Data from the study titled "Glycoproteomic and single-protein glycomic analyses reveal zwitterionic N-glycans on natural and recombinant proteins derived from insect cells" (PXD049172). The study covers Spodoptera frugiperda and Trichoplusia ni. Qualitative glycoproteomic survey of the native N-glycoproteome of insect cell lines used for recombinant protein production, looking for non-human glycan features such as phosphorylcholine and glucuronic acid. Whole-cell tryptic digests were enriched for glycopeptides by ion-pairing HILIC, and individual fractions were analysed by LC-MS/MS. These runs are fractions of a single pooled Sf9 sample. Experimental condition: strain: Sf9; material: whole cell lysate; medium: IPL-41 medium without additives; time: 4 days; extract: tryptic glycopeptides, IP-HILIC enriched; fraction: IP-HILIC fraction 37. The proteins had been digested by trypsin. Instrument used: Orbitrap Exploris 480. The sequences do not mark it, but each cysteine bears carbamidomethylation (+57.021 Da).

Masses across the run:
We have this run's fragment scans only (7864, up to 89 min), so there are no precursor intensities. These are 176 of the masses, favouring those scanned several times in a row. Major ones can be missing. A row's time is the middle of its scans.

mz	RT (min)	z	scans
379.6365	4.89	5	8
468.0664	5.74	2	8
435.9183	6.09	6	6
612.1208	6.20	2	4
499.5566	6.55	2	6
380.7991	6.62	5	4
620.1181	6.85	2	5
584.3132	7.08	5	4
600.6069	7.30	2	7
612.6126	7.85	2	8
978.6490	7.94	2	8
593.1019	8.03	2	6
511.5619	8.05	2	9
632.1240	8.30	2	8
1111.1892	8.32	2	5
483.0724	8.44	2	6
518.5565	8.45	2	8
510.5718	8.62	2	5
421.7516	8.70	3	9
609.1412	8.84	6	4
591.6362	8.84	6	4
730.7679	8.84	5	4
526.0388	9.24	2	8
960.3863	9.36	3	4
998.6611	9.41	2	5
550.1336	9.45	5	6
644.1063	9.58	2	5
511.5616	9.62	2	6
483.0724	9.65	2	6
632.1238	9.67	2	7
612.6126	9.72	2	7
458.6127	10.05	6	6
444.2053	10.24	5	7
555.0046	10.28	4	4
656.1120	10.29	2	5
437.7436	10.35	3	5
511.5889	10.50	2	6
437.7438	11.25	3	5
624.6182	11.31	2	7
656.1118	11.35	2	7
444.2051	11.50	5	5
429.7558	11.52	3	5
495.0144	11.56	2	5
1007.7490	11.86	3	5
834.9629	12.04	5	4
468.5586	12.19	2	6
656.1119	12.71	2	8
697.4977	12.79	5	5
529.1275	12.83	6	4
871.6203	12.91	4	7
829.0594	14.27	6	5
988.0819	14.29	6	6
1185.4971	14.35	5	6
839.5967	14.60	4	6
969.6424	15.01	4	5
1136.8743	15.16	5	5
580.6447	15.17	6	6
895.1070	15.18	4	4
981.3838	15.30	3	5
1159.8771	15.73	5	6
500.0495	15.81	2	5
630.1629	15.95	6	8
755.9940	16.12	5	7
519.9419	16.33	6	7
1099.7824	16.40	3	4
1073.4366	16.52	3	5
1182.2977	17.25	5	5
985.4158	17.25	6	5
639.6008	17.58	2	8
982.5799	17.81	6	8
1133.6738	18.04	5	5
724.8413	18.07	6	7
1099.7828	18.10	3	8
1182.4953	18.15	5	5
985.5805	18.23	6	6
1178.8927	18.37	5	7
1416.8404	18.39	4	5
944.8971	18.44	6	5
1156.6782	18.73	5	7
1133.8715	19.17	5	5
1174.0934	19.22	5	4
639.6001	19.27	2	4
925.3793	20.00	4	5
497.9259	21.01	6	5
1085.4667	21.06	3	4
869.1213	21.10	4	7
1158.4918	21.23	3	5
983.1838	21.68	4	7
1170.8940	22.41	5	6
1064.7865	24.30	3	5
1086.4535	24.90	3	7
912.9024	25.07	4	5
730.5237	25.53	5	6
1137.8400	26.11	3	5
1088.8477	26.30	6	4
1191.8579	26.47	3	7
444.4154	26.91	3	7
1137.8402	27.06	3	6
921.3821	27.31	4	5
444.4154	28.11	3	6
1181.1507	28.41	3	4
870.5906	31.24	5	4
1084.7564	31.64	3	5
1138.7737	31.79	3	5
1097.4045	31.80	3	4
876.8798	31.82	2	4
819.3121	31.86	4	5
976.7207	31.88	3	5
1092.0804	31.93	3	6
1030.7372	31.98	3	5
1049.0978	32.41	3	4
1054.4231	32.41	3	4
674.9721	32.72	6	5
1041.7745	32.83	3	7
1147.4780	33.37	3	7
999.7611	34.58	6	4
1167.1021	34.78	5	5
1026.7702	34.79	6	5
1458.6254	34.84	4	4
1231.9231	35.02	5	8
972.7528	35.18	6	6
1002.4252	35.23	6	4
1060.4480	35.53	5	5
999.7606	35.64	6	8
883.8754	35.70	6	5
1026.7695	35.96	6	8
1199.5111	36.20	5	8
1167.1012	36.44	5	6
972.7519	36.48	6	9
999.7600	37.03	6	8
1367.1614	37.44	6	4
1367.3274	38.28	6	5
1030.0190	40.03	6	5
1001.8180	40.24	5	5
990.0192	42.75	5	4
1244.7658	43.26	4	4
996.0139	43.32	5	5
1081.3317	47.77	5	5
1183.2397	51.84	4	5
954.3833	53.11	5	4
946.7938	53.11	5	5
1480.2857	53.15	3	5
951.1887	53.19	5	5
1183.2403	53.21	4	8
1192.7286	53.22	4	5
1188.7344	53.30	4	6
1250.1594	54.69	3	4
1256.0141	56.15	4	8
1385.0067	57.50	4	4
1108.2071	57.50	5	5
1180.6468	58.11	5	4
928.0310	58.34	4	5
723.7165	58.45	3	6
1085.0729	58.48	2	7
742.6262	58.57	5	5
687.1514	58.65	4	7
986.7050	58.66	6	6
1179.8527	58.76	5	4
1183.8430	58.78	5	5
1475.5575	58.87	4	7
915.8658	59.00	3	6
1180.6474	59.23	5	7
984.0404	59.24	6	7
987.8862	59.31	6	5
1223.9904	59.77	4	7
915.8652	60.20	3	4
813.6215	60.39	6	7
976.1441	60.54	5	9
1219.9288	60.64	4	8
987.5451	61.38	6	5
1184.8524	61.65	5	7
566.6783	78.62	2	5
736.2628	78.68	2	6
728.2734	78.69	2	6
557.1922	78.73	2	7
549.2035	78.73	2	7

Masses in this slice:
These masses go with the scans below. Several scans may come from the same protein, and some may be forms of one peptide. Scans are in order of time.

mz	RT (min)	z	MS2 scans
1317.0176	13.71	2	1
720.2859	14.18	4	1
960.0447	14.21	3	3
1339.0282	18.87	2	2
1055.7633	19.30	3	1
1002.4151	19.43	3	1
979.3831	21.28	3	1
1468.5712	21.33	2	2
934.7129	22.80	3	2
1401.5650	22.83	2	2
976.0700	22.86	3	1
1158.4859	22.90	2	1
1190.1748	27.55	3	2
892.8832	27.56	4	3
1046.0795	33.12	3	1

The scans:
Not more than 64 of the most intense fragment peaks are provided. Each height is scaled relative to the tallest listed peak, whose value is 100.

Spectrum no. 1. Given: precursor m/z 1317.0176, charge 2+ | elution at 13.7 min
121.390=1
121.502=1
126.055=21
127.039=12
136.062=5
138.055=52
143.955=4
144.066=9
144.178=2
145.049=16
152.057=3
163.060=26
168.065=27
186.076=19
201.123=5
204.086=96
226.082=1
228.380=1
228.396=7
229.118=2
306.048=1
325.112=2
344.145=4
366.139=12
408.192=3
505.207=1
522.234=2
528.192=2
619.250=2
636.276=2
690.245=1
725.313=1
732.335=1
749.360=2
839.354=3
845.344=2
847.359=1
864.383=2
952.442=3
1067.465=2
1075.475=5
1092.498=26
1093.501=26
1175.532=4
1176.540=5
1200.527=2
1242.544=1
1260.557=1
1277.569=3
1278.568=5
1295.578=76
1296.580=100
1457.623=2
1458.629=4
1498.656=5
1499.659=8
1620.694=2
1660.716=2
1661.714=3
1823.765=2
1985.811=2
Assigned peaks:
408.192  y3
522.234  y4
636.276  y5
749.360  y6
864.383  y7
229.118  b2
344.145  b3
845.344  b7
505.207  y4-NH3
619.250  y5-NH3
732.335  y6-NH3
847.359  y7-NH3
201.123  a2
138.055  HexNAc fragment oxonium
144.066  HexNAc fragment oxonium
168.065  HexNAc-2H2O oxonium
186.076  HexNAc-H2O oxonium
204.086  HexNAc oxonium
366.139  HexHexNAc oxonium
528.192  Hex2HexNAc oxonium
1092.498  Y0
1295.578  Y1
1498.656  Y2
1660.716  Y3
1093.501  Y0 iso1
1296.580  Y1 iso1
1499.659  Y2 iso1
1661.714  Y3 iso1
Peptide call: DIDINNCTK + an N-glycan of composition HexNAc2Hex7 (+1540.529 Da) (site open)
Probability: 90%

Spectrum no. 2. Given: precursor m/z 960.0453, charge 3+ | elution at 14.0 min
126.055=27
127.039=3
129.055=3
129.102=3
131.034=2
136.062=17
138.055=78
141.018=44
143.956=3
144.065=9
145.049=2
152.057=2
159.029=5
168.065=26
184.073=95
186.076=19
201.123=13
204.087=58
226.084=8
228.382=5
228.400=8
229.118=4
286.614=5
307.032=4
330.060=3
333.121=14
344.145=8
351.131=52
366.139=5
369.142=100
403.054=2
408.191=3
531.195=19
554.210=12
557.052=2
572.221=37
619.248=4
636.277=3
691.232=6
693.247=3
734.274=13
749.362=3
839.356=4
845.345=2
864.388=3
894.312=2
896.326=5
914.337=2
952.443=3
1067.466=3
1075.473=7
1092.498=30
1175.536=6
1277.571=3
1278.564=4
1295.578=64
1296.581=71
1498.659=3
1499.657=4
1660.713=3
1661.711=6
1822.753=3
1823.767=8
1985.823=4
Assigned peaks: nothing assigned
Peptide call: unknown

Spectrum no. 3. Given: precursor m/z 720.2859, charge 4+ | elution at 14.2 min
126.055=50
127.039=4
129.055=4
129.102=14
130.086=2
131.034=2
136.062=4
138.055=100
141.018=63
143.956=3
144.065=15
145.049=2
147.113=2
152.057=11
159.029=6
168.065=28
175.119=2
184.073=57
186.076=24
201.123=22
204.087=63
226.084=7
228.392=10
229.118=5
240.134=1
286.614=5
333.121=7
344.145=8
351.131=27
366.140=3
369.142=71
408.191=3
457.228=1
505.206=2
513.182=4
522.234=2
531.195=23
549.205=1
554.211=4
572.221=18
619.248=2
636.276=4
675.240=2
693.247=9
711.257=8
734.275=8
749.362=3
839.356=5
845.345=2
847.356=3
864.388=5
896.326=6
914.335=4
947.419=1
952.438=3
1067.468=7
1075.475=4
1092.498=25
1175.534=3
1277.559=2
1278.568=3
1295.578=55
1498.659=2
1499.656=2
Assigned peaks: nothing assigned
Peptide call: no peptide assigned

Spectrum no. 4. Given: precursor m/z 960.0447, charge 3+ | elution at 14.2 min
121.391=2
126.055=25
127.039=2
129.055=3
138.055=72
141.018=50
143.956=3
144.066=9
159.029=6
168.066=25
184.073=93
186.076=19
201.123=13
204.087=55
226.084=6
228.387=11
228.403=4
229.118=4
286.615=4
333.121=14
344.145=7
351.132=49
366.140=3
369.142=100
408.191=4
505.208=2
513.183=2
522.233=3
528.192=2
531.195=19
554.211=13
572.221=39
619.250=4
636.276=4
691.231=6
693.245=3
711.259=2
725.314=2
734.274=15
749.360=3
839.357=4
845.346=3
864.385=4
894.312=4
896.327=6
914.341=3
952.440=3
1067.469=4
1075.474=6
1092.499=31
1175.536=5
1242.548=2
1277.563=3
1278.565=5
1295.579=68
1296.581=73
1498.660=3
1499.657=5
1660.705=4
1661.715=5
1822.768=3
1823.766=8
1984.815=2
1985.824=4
Assigned peaks: nothing assigned
Peptide call: unidentified

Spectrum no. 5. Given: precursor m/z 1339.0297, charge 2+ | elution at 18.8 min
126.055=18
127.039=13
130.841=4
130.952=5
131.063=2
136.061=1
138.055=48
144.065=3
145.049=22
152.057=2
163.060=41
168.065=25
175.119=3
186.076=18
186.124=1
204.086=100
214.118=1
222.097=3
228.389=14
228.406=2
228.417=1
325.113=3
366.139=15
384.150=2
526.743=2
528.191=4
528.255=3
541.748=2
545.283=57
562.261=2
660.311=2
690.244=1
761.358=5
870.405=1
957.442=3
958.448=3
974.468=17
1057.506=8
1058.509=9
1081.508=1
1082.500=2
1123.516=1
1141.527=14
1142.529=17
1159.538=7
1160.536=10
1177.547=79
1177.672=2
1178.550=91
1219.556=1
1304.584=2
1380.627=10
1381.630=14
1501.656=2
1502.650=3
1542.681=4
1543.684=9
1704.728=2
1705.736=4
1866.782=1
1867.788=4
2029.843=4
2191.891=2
Assigned peaks:
175.119  y1
545.283  y4
660.311  y5
761.358  y6
214.118  b2
528.255  y4-NH3
186.124  a2
138.055  HexNAc fragment oxonium
144.065  HexNAc fragment oxonium
168.065  HexNAc-2H2O oxonium
186.076  HexNAc-H2O oxonium
204.086  HexNAc oxonium
366.139  HexHexNAc oxonium
528.191  Hex2HexNAc oxonium
974.468  Y0
1177.547  Y1
1380.627  Y2
1542.681  Y3
1704.728  Y4
1866.782  Y5
1178.550  Y1 iso1
1381.630  Y2 iso1
Peptide call: N[+1702.5813]VTDPSWR
Probability: 90%

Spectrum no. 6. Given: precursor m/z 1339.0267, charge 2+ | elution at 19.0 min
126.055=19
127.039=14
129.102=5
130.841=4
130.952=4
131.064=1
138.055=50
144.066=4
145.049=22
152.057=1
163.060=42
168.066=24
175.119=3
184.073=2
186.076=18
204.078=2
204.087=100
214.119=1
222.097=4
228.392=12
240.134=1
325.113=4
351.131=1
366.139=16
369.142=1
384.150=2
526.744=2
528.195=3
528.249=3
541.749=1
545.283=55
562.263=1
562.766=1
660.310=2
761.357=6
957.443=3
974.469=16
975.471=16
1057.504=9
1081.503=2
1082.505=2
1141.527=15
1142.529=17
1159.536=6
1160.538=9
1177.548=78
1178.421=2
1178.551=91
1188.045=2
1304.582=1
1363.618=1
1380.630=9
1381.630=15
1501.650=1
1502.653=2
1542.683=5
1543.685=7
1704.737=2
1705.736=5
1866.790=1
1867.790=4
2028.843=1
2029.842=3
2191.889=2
Assigned peaks:
175.119  y1
545.283  y4
660.310  y5
761.357  y6
214.119  b2
138.055  HexNAc fragment oxonium
144.066  HexNAc fragment oxonium
168.066  HexNAc-2H2O oxonium
186.076  HexNAc-H2O oxonium
204.087  HexNAc oxonium
366.139  HexHexNAc oxonium
528.195  Hex2HexNAc oxonium
974.469  Y0
1177.548  Y1
1380.630  Y2
1542.683  Y3
1704.737  Y4
1866.790  Y5
975.471  Y0 iso1
1178.551  Y1 iso1
1543.685  Y3 iso1
Peptide call: N[+1702.5813]VTDPSWR
Probability: 90%

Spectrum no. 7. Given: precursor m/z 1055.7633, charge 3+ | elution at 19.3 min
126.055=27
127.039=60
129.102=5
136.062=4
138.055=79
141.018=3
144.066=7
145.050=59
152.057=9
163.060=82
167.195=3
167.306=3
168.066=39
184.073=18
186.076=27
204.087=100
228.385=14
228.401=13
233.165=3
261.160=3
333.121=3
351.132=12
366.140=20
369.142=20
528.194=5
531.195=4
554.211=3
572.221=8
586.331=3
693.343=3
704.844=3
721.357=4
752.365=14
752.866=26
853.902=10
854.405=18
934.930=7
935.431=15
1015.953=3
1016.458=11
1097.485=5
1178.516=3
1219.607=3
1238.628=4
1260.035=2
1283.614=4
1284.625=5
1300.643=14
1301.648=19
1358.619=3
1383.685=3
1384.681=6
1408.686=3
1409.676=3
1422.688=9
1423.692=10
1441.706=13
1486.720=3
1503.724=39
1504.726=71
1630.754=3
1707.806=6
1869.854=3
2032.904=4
Assigned peaks: nothing assigned
Peptide call: no confident match

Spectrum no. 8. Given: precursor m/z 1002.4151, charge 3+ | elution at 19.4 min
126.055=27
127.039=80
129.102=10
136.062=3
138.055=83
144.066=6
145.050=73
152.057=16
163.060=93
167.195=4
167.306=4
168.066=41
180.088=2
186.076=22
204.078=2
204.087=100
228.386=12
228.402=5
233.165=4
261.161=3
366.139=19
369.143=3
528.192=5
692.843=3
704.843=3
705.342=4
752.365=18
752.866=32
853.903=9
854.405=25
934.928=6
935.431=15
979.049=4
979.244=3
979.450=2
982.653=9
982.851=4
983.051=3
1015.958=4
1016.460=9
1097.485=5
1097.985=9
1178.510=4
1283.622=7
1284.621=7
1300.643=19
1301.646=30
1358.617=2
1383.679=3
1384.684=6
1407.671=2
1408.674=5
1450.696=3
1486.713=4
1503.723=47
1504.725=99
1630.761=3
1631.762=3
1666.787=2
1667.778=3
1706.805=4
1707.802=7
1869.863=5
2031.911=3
Assigned peaks: nothing assigned
Peptide call: none found

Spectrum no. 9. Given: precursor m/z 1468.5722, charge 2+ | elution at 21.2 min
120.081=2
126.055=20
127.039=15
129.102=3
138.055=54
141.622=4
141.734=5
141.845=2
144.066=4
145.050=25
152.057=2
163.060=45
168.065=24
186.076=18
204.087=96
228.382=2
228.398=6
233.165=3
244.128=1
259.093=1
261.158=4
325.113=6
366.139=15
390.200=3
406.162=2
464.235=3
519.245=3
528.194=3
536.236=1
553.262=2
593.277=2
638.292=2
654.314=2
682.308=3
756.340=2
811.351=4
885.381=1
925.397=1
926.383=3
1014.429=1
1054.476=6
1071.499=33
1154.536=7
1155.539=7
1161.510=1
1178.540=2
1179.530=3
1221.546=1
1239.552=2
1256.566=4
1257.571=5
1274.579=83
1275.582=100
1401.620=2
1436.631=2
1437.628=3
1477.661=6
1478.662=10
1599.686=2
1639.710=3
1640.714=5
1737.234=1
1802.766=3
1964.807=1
Assigned peaks:
553.262  y4
261.158  b2
390.200  b3
519.245  b4
682.308  b5
811.351  b6
925.397  b7
129.102  y1-H2O
244.128  y2-NH3
536.236  y4-NH3
233.165  a2
654.314  a5
138.055  HexNAc fragment oxonium
144.066  HexNAc fragment oxonium
168.065  HexNAc-2H2O oxonium
186.076  HexNAc-H2O oxonium
204.087  HexNAc oxonium
366.139  HexHexNAc oxonium
528.194  Hex2HexNAc oxonium
1071.499  Y0
1274.579  Y1
1477.661  Y2
1639.710  Y3
259.093  int. EE
406.162  int. FEE
120.081  Imm-F
1275.582  Y1 iso1
1478.662  Y2 iso1
Peptide call: LFEEYEN[+1864.6342]K
Probability: 90%

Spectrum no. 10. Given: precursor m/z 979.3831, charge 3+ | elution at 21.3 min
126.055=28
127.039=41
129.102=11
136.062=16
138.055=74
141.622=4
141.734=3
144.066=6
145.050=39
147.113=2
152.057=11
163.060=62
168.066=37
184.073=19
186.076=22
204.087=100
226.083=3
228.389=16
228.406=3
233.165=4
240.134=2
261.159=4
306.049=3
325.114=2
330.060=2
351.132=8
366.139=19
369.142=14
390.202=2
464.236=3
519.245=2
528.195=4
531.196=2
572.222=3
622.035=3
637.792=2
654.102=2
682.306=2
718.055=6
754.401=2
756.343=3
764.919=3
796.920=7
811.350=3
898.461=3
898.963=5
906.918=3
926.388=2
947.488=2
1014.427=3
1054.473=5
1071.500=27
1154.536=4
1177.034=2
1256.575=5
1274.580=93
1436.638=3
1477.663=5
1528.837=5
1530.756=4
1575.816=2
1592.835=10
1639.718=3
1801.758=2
Assigned peaks:
147.113  y1
261.159  b2
390.202  b3
519.245  b4
682.306  b5
811.350  b6
129.102  y1-H2O
233.165  a2
138.055  HexNAc fragment oxonium
144.066  HexNAc fragment oxonium
168.066  HexNAc-2H2O oxonium
186.076  HexNAc-H2O oxonium
204.087  HexNAc oxonium
366.139  HexHexNAc oxonium
528.195  Hex2HexNAc oxonium
637.792  Y1++
1071.500  Y0
1274.580  Y1
1477.663  Y2
1639.718  Y3
1801.758  Y4
Peptide call: LFEEYEN[+1864.6342]K
Probability: 90%

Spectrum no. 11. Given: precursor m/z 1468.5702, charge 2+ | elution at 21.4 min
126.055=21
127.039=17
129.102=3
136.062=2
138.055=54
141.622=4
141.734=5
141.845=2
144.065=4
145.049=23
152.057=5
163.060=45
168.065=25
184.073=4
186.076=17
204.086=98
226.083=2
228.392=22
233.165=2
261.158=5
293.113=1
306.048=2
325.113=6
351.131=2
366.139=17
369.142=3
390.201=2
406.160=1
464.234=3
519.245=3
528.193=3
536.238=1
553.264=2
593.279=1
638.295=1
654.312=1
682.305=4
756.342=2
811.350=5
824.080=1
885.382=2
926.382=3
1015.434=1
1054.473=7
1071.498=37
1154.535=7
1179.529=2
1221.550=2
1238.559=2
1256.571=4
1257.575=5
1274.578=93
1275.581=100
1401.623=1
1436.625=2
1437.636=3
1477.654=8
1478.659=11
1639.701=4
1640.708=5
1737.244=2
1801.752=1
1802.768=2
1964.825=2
Assigned peaks:
553.264  y4
261.158  b2
390.201  b3
519.245  b4
682.305  b5
811.350  b6
129.102  y1-H2O
536.238  y4-NH3
233.165  a2
654.312  a5
138.055  HexNAc fragment oxonium
144.065  HexNAc fragment oxonium
168.065  HexNAc-2H2O oxonium
186.076  HexNAc-H2O oxonium
204.086  HexNAc oxonium
366.139  HexHexNAc oxonium
528.193  Hex2HexNAc oxonium
1071.498  Y0
1274.578  Y1
1477.654  Y2
1639.701  Y3
1801.752  Y4
293.113  int. EY
406.160  int. FEE
1275.581  Y1 iso1
1478.659  Y2 iso1
1640.708  Y3 iso1
1802.768  Y4 iso1
Peptide call: LFEEYEN[+1864.6342]K
Probability: 90%

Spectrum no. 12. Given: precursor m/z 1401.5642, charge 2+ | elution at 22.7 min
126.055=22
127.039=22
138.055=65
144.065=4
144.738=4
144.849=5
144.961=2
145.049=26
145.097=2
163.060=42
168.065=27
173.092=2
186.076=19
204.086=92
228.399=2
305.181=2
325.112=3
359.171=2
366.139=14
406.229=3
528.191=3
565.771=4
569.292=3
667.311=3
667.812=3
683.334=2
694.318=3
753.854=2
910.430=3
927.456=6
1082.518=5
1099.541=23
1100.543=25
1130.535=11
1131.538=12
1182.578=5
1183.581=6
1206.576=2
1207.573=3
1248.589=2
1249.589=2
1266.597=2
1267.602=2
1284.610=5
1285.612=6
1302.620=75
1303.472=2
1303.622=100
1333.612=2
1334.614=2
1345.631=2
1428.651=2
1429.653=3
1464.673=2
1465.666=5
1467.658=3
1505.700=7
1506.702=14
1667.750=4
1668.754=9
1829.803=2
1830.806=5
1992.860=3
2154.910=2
Assigned peaks:
305.181  y3
406.229  y4
569.292  y5
683.334  y6
927.456  y8
173.092  b2
694.318  b6
910.430  y8-NH3
145.097  a2
138.055  HexNAc fragment oxonium
144.065  HexNAc fragment oxonium
168.065  HexNAc-2H2O oxonium
186.076  HexNAc-H2O oxonium
204.086  HexNAc oxonium
366.139  HexHexNAc oxonium
528.191  Hex2HexNAc oxonium
1099.541  Y0
1302.620  Y1
1505.700  Y2
1667.750  Y3
1829.803  Y4
359.171  int. PFN
1100.543  Y0 iso1
1303.622  Y1 iso1
Peptide call: ATPFN[+1702.5813]YTTGK
Probability: 90%

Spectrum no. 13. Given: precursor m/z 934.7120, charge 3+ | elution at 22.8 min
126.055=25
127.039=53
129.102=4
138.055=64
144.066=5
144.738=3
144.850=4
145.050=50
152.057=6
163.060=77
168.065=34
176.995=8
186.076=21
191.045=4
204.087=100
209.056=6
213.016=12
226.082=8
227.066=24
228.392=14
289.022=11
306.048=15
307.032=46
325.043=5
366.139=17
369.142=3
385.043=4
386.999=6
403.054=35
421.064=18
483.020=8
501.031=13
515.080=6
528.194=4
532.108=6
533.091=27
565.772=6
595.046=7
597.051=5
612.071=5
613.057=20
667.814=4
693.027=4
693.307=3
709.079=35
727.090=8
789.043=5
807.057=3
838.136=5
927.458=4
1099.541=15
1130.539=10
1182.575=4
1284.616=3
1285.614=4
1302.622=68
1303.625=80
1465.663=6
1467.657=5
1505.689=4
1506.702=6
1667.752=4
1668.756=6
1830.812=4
Assigned peaks: nothing assigned
Peptide call: unknown

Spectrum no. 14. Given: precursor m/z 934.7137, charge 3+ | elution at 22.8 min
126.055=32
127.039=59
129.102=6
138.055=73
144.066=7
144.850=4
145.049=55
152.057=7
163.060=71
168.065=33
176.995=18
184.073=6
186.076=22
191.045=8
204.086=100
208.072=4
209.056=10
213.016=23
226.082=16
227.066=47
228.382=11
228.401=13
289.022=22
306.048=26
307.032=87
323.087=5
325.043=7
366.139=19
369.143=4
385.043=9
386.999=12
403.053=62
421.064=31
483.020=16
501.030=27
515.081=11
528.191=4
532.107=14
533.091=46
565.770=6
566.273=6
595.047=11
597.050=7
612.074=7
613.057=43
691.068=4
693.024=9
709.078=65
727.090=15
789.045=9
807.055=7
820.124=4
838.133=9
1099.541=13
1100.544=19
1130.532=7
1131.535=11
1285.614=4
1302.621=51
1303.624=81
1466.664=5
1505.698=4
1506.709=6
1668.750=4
Assigned peaks: nothing assigned
Peptide call: unassigned

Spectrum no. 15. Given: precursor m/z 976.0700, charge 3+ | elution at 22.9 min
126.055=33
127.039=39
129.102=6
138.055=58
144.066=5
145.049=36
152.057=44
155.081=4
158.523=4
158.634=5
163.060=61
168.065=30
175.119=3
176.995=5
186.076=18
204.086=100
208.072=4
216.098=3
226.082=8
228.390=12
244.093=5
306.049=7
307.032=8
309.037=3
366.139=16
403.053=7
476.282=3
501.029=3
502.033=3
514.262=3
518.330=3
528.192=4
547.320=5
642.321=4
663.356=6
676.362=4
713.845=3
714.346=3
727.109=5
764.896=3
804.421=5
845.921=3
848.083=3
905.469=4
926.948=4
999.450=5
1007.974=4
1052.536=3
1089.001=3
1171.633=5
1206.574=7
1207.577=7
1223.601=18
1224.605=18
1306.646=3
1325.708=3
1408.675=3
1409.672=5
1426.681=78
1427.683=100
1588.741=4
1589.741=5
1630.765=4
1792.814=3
Assigned peaks:
175.119  y1
476.282  y4
547.320  y5
676.362  y6
804.421  y7
905.469  y8
1052.536  y9
138.055  HexNAc fragment oxonium
144.066  HexNAc fragment oxonium
168.065  HexNAc-2H2O oxonium
186.076  HexNAc-H2O oxonium
204.086  HexNAc oxonium
366.139  HexHexNAc oxonium
528.192  Hex2HexNAc oxonium
713.845  Y1++
1223.601  Y0
1426.681  Y1
714.346  Y1++ iso1
1224.605  Y0 iso1
1427.683  Y1 iso1
Peptide call: GN[+1702.5813]FTQEASLTR
Probability: 90%

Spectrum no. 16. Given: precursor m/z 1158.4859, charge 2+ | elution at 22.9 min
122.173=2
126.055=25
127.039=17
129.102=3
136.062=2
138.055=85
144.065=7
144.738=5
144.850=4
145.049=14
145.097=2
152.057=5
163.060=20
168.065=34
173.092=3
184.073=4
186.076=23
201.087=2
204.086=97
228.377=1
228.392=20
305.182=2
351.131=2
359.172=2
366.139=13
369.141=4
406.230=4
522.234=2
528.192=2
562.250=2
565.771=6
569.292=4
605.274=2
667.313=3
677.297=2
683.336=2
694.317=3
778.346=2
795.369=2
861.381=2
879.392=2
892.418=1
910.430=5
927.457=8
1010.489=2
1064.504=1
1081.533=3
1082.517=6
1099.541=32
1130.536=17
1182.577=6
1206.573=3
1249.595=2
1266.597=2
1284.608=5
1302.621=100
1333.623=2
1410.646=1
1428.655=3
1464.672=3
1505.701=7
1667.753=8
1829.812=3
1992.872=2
Assigned peaks:
305.182  y3
406.230  y4
569.292  y5
683.336  y6
927.457  y8
173.092  b2
694.317  b6
795.369  b7
129.102  y1-H2O
910.430  y8-NH3
1010.489  y9-H2O
677.297  b6-NH3
778.346  b7-NH3
879.392  b8-NH3
145.097  a2
138.055  HexNAc fragment oxonium
144.065  HexNAc fragment oxonium
168.065  HexNAc-2H2O oxonium
186.076  HexNAc-H2O oxonium
204.086  HexNAc oxonium
366.139  HexHexNAc oxonium
528.192  Hex2HexNAc oxonium
1099.541  Y0
1302.621  Y1
1505.701  Y2
1667.753  Y3
1829.812  Y4
359.172  int. PFN
522.234  int. PFNY
Peptide call: ATPFN[+1216.4229]YTTGK
Probability: 90%

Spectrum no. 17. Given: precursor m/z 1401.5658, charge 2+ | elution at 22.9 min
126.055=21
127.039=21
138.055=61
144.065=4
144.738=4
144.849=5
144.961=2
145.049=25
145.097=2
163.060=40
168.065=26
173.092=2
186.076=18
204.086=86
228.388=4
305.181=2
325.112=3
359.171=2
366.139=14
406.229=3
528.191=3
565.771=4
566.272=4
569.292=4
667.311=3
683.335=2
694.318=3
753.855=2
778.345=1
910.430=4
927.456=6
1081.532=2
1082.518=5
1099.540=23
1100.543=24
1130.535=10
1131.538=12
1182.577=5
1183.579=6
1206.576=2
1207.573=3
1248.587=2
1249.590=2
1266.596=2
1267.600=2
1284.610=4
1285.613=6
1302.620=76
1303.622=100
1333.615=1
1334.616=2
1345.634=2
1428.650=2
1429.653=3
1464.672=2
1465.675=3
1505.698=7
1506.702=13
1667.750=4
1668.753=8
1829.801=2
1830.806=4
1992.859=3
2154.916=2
Assigned peaks:
305.181  y3
406.229  y4
569.292  y5
683.335  y6
927.456  y8
173.092  b2
694.318  b6
910.430  y8-NH3
778.345  b7-NH3
145.097  a2
138.055  HexNAc fragment oxonium
144.065  HexNAc fragment oxonium
168.065  HexNAc-2H2O oxonium
186.076  HexNAc-H2O oxonium
204.086  HexNAc oxonium
366.139  HexHexNAc oxonium
528.191  Hex2HexNAc oxonium
1099.540  Y0
1302.620  Y1
1505.698  Y2
1667.750  Y3
1829.801  Y4
359.171  int. PFN
1100.543  Y0 iso1
1303.622  Y1 iso1
1506.702  Y2 iso1
1668.753  Y3 iso1
Peptide call: ATPFN[+1702.5813]YTTGK
Probability: 90%

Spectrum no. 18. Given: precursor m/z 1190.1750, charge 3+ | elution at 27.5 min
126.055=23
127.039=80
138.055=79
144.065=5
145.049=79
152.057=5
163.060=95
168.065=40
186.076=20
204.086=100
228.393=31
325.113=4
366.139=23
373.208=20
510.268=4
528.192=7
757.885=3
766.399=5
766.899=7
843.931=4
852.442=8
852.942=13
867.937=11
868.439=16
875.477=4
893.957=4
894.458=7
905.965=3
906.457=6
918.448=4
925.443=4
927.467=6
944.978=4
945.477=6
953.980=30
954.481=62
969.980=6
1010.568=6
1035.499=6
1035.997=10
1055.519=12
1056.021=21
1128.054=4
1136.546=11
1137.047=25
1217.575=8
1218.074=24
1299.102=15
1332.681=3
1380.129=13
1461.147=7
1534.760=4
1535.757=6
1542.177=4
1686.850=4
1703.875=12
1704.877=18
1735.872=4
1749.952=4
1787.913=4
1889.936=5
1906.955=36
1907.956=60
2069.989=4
Assigned peaks:
373.208  y3
510.268  y4
1010.568  y9
766.399  y13++
757.885  y13-NH3++
138.055  HexNAc fragment oxonium
144.065  HexNAc fragment oxonium
168.065  HexNAc-2H2O oxonium
186.076  HexNAc-H2O oxonium
204.086  HexNAc oxonium
366.139  HexHexNAc oxonium
528.192  Hex2HexNAc oxonium
852.442  Y0++
953.980  Y1++
1055.519  Y2++
1136.546  Y3++
1217.575  Y4++
1703.875  Y0
1906.955  Y1
766.899  y13++ iso1
852.942  Y0++ iso1
954.481  Y1++ iso1
1056.021  Y2++ iso1
1137.047  Y3++ iso1
1704.877  Y0 iso1
1907.956  Y1 iso1
Peptide call: ATPFN[+1864.6342]YTTGKLHPEK
Probability: 90%

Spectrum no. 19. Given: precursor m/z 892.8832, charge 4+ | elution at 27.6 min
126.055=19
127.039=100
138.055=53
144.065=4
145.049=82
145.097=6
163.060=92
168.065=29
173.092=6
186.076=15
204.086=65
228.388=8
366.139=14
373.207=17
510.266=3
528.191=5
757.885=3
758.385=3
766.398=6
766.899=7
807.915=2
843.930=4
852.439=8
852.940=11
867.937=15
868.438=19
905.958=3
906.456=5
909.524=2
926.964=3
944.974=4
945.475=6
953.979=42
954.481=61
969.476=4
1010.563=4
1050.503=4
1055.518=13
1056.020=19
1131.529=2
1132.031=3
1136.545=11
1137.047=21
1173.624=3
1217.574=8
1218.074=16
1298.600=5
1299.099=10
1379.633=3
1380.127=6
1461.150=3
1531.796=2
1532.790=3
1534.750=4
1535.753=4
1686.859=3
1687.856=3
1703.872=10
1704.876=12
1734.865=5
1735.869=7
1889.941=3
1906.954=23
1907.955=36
Assigned peaks:
373.207  y3
510.266  y4
1010.563  y9
1173.624  y10
1531.796  y13
766.398  y13++
173.092  b2
757.885  y13-NH3++
807.915  y14-H2O++
145.097  a2
138.055  HexNAc fragment oxonium
144.065  HexNAc fragment oxonium
168.065  HexNAc-2H2O oxonium
186.076  HexNAc-H2O oxonium
204.086  HexNAc oxonium
366.139  HexHexNAc oxonium
528.191  Hex2HexNAc oxonium
852.439  Y0++
953.979  Y1++
1055.518  Y2++
1136.545  Y3++
1217.574  Y4++
1298.600  Y5++
1703.872  Y0
1906.954  Y1
758.385  y13-NH3++ iso1
766.899  y13++ iso1
852.940  Y0++ iso1
954.481  Y1++ iso1
1056.020  Y2++ iso1
1137.047  Y3++ iso1
1218.074  Y4++ iso1
1299.099  Y5++ iso1
1532.790  y13 iso1
1704.876  Y0 iso1
1907.955  Y1 iso1
Peptide call: ATPFN[+1864.6342]YTTGKLHPEK
Probability: 90%

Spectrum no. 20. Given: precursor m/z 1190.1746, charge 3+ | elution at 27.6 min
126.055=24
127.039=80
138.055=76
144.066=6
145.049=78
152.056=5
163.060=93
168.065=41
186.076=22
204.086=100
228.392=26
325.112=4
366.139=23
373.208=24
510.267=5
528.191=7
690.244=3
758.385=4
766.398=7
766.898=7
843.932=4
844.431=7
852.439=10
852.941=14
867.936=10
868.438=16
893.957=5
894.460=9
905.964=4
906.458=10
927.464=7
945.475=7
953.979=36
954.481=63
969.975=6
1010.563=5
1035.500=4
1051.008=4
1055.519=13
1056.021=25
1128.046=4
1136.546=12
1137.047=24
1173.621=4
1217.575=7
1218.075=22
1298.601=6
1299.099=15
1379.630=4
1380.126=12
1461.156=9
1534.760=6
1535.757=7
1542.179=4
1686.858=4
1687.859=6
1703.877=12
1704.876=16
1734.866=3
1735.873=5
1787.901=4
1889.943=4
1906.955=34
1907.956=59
Assigned peaks:
373.208  y3
510.267  y4
1010.563  y9
1173.621  y10
766.398  y13++
138.055  HexNAc fragment oxonium
144.066  HexNAc fragment oxonium
168.065  HexNAc-2H2O oxonium
186.076  HexNAc-H2O oxonium
204.086  HexNAc oxonium
366.139  HexHexNAc oxonium
528.191  Hex2HexNAc oxonium
852.439  Y0++
953.979  Y1++
1055.519  Y2++
1136.546  Y3++
1217.575  Y4++
1298.601  Y5++
1703.877  Y0
1906.955  Y1
766.898  y13++ iso1
852.941  Y0++ iso1
954.481  Y1++ iso1
1056.021  Y2++ iso1
1137.047  Y3++ iso1
1299.099  Y5++ iso1
1704.876  Y0 iso1
1907.956  Y1 iso1
Peptide call: ATPFN[+1864.6342]YTTGKLHPEK
Probability: 90%

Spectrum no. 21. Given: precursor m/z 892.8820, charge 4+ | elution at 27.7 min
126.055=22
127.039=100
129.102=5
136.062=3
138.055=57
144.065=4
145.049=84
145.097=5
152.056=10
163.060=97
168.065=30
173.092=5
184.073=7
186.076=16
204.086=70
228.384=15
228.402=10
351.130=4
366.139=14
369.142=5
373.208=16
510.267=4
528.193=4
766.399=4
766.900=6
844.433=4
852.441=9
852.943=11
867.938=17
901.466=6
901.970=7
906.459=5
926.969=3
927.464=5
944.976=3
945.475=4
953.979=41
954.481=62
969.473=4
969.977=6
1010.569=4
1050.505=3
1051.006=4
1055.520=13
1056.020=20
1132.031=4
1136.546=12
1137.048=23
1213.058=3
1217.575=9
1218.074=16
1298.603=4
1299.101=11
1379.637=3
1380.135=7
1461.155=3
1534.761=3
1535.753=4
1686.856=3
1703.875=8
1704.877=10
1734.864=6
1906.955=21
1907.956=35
Assigned peaks:
373.208  y3
510.267  y4
1010.569  y9
766.399  y13++
173.092  b2
129.102  y1-H2O
145.097  a2
138.055  HexNAc fragment oxonium
144.065  HexNAc fragment oxonium
168.065  HexNAc-2H2O oxonium
186.076  HexNAc-H2O oxonium
204.086  HexNAc oxonium
366.139  HexHexNAc oxonium
528.193  Hex2HexNAc oxonium
852.441  Y0++
953.979  Y1++
1055.520  Y2++
1136.546  Y3++
1217.575  Y4++
1298.603  Y5++
1703.875  Y0
1906.955  Y1
766.900  y13++ iso1
852.943  Y0++ iso1
954.481  Y1++ iso1
1056.020  Y2++ iso1
1137.048  Y3++ iso1
1218.074  Y4++ iso1
1299.101  Y5++ iso1
1704.877  Y0 iso1
1907.956  Y1 iso1
Peptide call: ATPFN[+1864.6342]YTTGKLHPEK
Probability: 90%

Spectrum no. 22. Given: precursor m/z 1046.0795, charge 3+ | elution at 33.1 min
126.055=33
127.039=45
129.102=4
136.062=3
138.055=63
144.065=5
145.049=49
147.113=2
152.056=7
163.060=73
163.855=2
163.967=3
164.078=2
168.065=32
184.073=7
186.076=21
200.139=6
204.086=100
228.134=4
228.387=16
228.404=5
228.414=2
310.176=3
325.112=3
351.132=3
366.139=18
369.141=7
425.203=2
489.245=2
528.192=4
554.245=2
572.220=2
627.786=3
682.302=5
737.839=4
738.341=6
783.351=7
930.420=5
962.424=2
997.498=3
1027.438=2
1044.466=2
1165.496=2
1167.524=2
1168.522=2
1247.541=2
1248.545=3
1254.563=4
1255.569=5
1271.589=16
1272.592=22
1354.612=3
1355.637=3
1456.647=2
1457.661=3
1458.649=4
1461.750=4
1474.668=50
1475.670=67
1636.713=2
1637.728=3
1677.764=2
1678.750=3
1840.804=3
Assigned peaks:
147.113  y1
310.176  y2
425.203  y3
554.245  y4
682.302  y6
783.351  y7
930.420  y8
1044.466  y9
228.134  b2
489.245  b4
962.424  b9
129.102  y1-H2O
1027.438  y9-NH3
200.139  a2
138.055  HexNAc fragment oxonium
144.065  HexNAc fragment oxonium
168.065  HexNAc-2H2O oxonium
186.076  HexNAc-H2O oxonium
204.086  HexNAc oxonium
366.139  HexHexNAc oxonium
528.192  Hex2HexNAc oxonium
737.839  Y1++
1271.589  Y0
1474.668  Y1
738.341  Y1++ iso1
1272.592  Y0 iso1
1475.670  Y1 iso1
Peptide call: NLN[+1864.6342]FTGAEDYK
Probability: 90%

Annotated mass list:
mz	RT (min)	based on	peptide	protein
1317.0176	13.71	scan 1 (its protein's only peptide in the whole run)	DIDINNCTK + an N-glycan of composition HexNAc2Hex7 (+1540.529 Da) (site open)	SFRICE_015414 (A0A2H1VVD7) (rests on one peptide)
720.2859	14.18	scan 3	not assigned	-
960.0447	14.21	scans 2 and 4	not assigned	-
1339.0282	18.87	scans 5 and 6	N[+1702.5813]VTDPSWR	Uncharacterized protein LOC118269000 isoform X4 (A0A9R0EK25)
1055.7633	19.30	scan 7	not assigned	-
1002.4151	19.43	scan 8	not assigned	-
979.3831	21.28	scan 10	LFEEYEN[+1864.6342]K	Carboxypeptidase (A0A9R0DCT5)
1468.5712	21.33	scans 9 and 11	LFEEYEN[+1864.6342]K	Carboxypeptidase (A0A9R0DCT5)
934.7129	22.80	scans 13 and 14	not assigned	-
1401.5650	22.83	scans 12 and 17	ATPFN[+1702.5813]YTTGK	Uncharacterized protein LOC118269000 isoform X4 (A0A9R0EK25)
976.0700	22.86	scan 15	GN[+1702.5813]FTQEASLTR	Uncharacterized protein LOC118269000 isoform X4 (A0A9R0EK25)
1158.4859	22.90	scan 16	ATPFN[+1216.4229]YTTGK	Uncharacterized protein LOC118269000 isoform X4 (A0A9R0EK25)
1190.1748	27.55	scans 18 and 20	ATPFN[+1864.6342]YTTGKLHPEK	Uncharacterized protein LOC118269000 isoform X4 (A0A9R0EK25)
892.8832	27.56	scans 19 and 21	ATPFN[+1864.6342]YTTGKLHPEK	Uncharacterized protein LOC118269000 isoform X4 (A0A9R0EK25)
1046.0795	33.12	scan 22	NLN[+1864.6342]FTGAEDYK	Carboxypeptidase (A0A9R0DCT5)

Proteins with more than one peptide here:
- Scans 5, 6, 12, 15, 16, 17, 18, 19, 20 and 21: 4 peptides of Uncharacterized protein LOC118269000 isoform X4 (LOC118269000, A0A9R0EK25). These scans cover residues 38-45, 204-214 and 489-503 of its 638 residues.
- Scans 9, 10, 11 and 22: 2 peptides of Carboxypeptidase (LOC118274807, A0A9R0DCT5). These scans cover residues 263-270 and 399-409 of its 477 residues.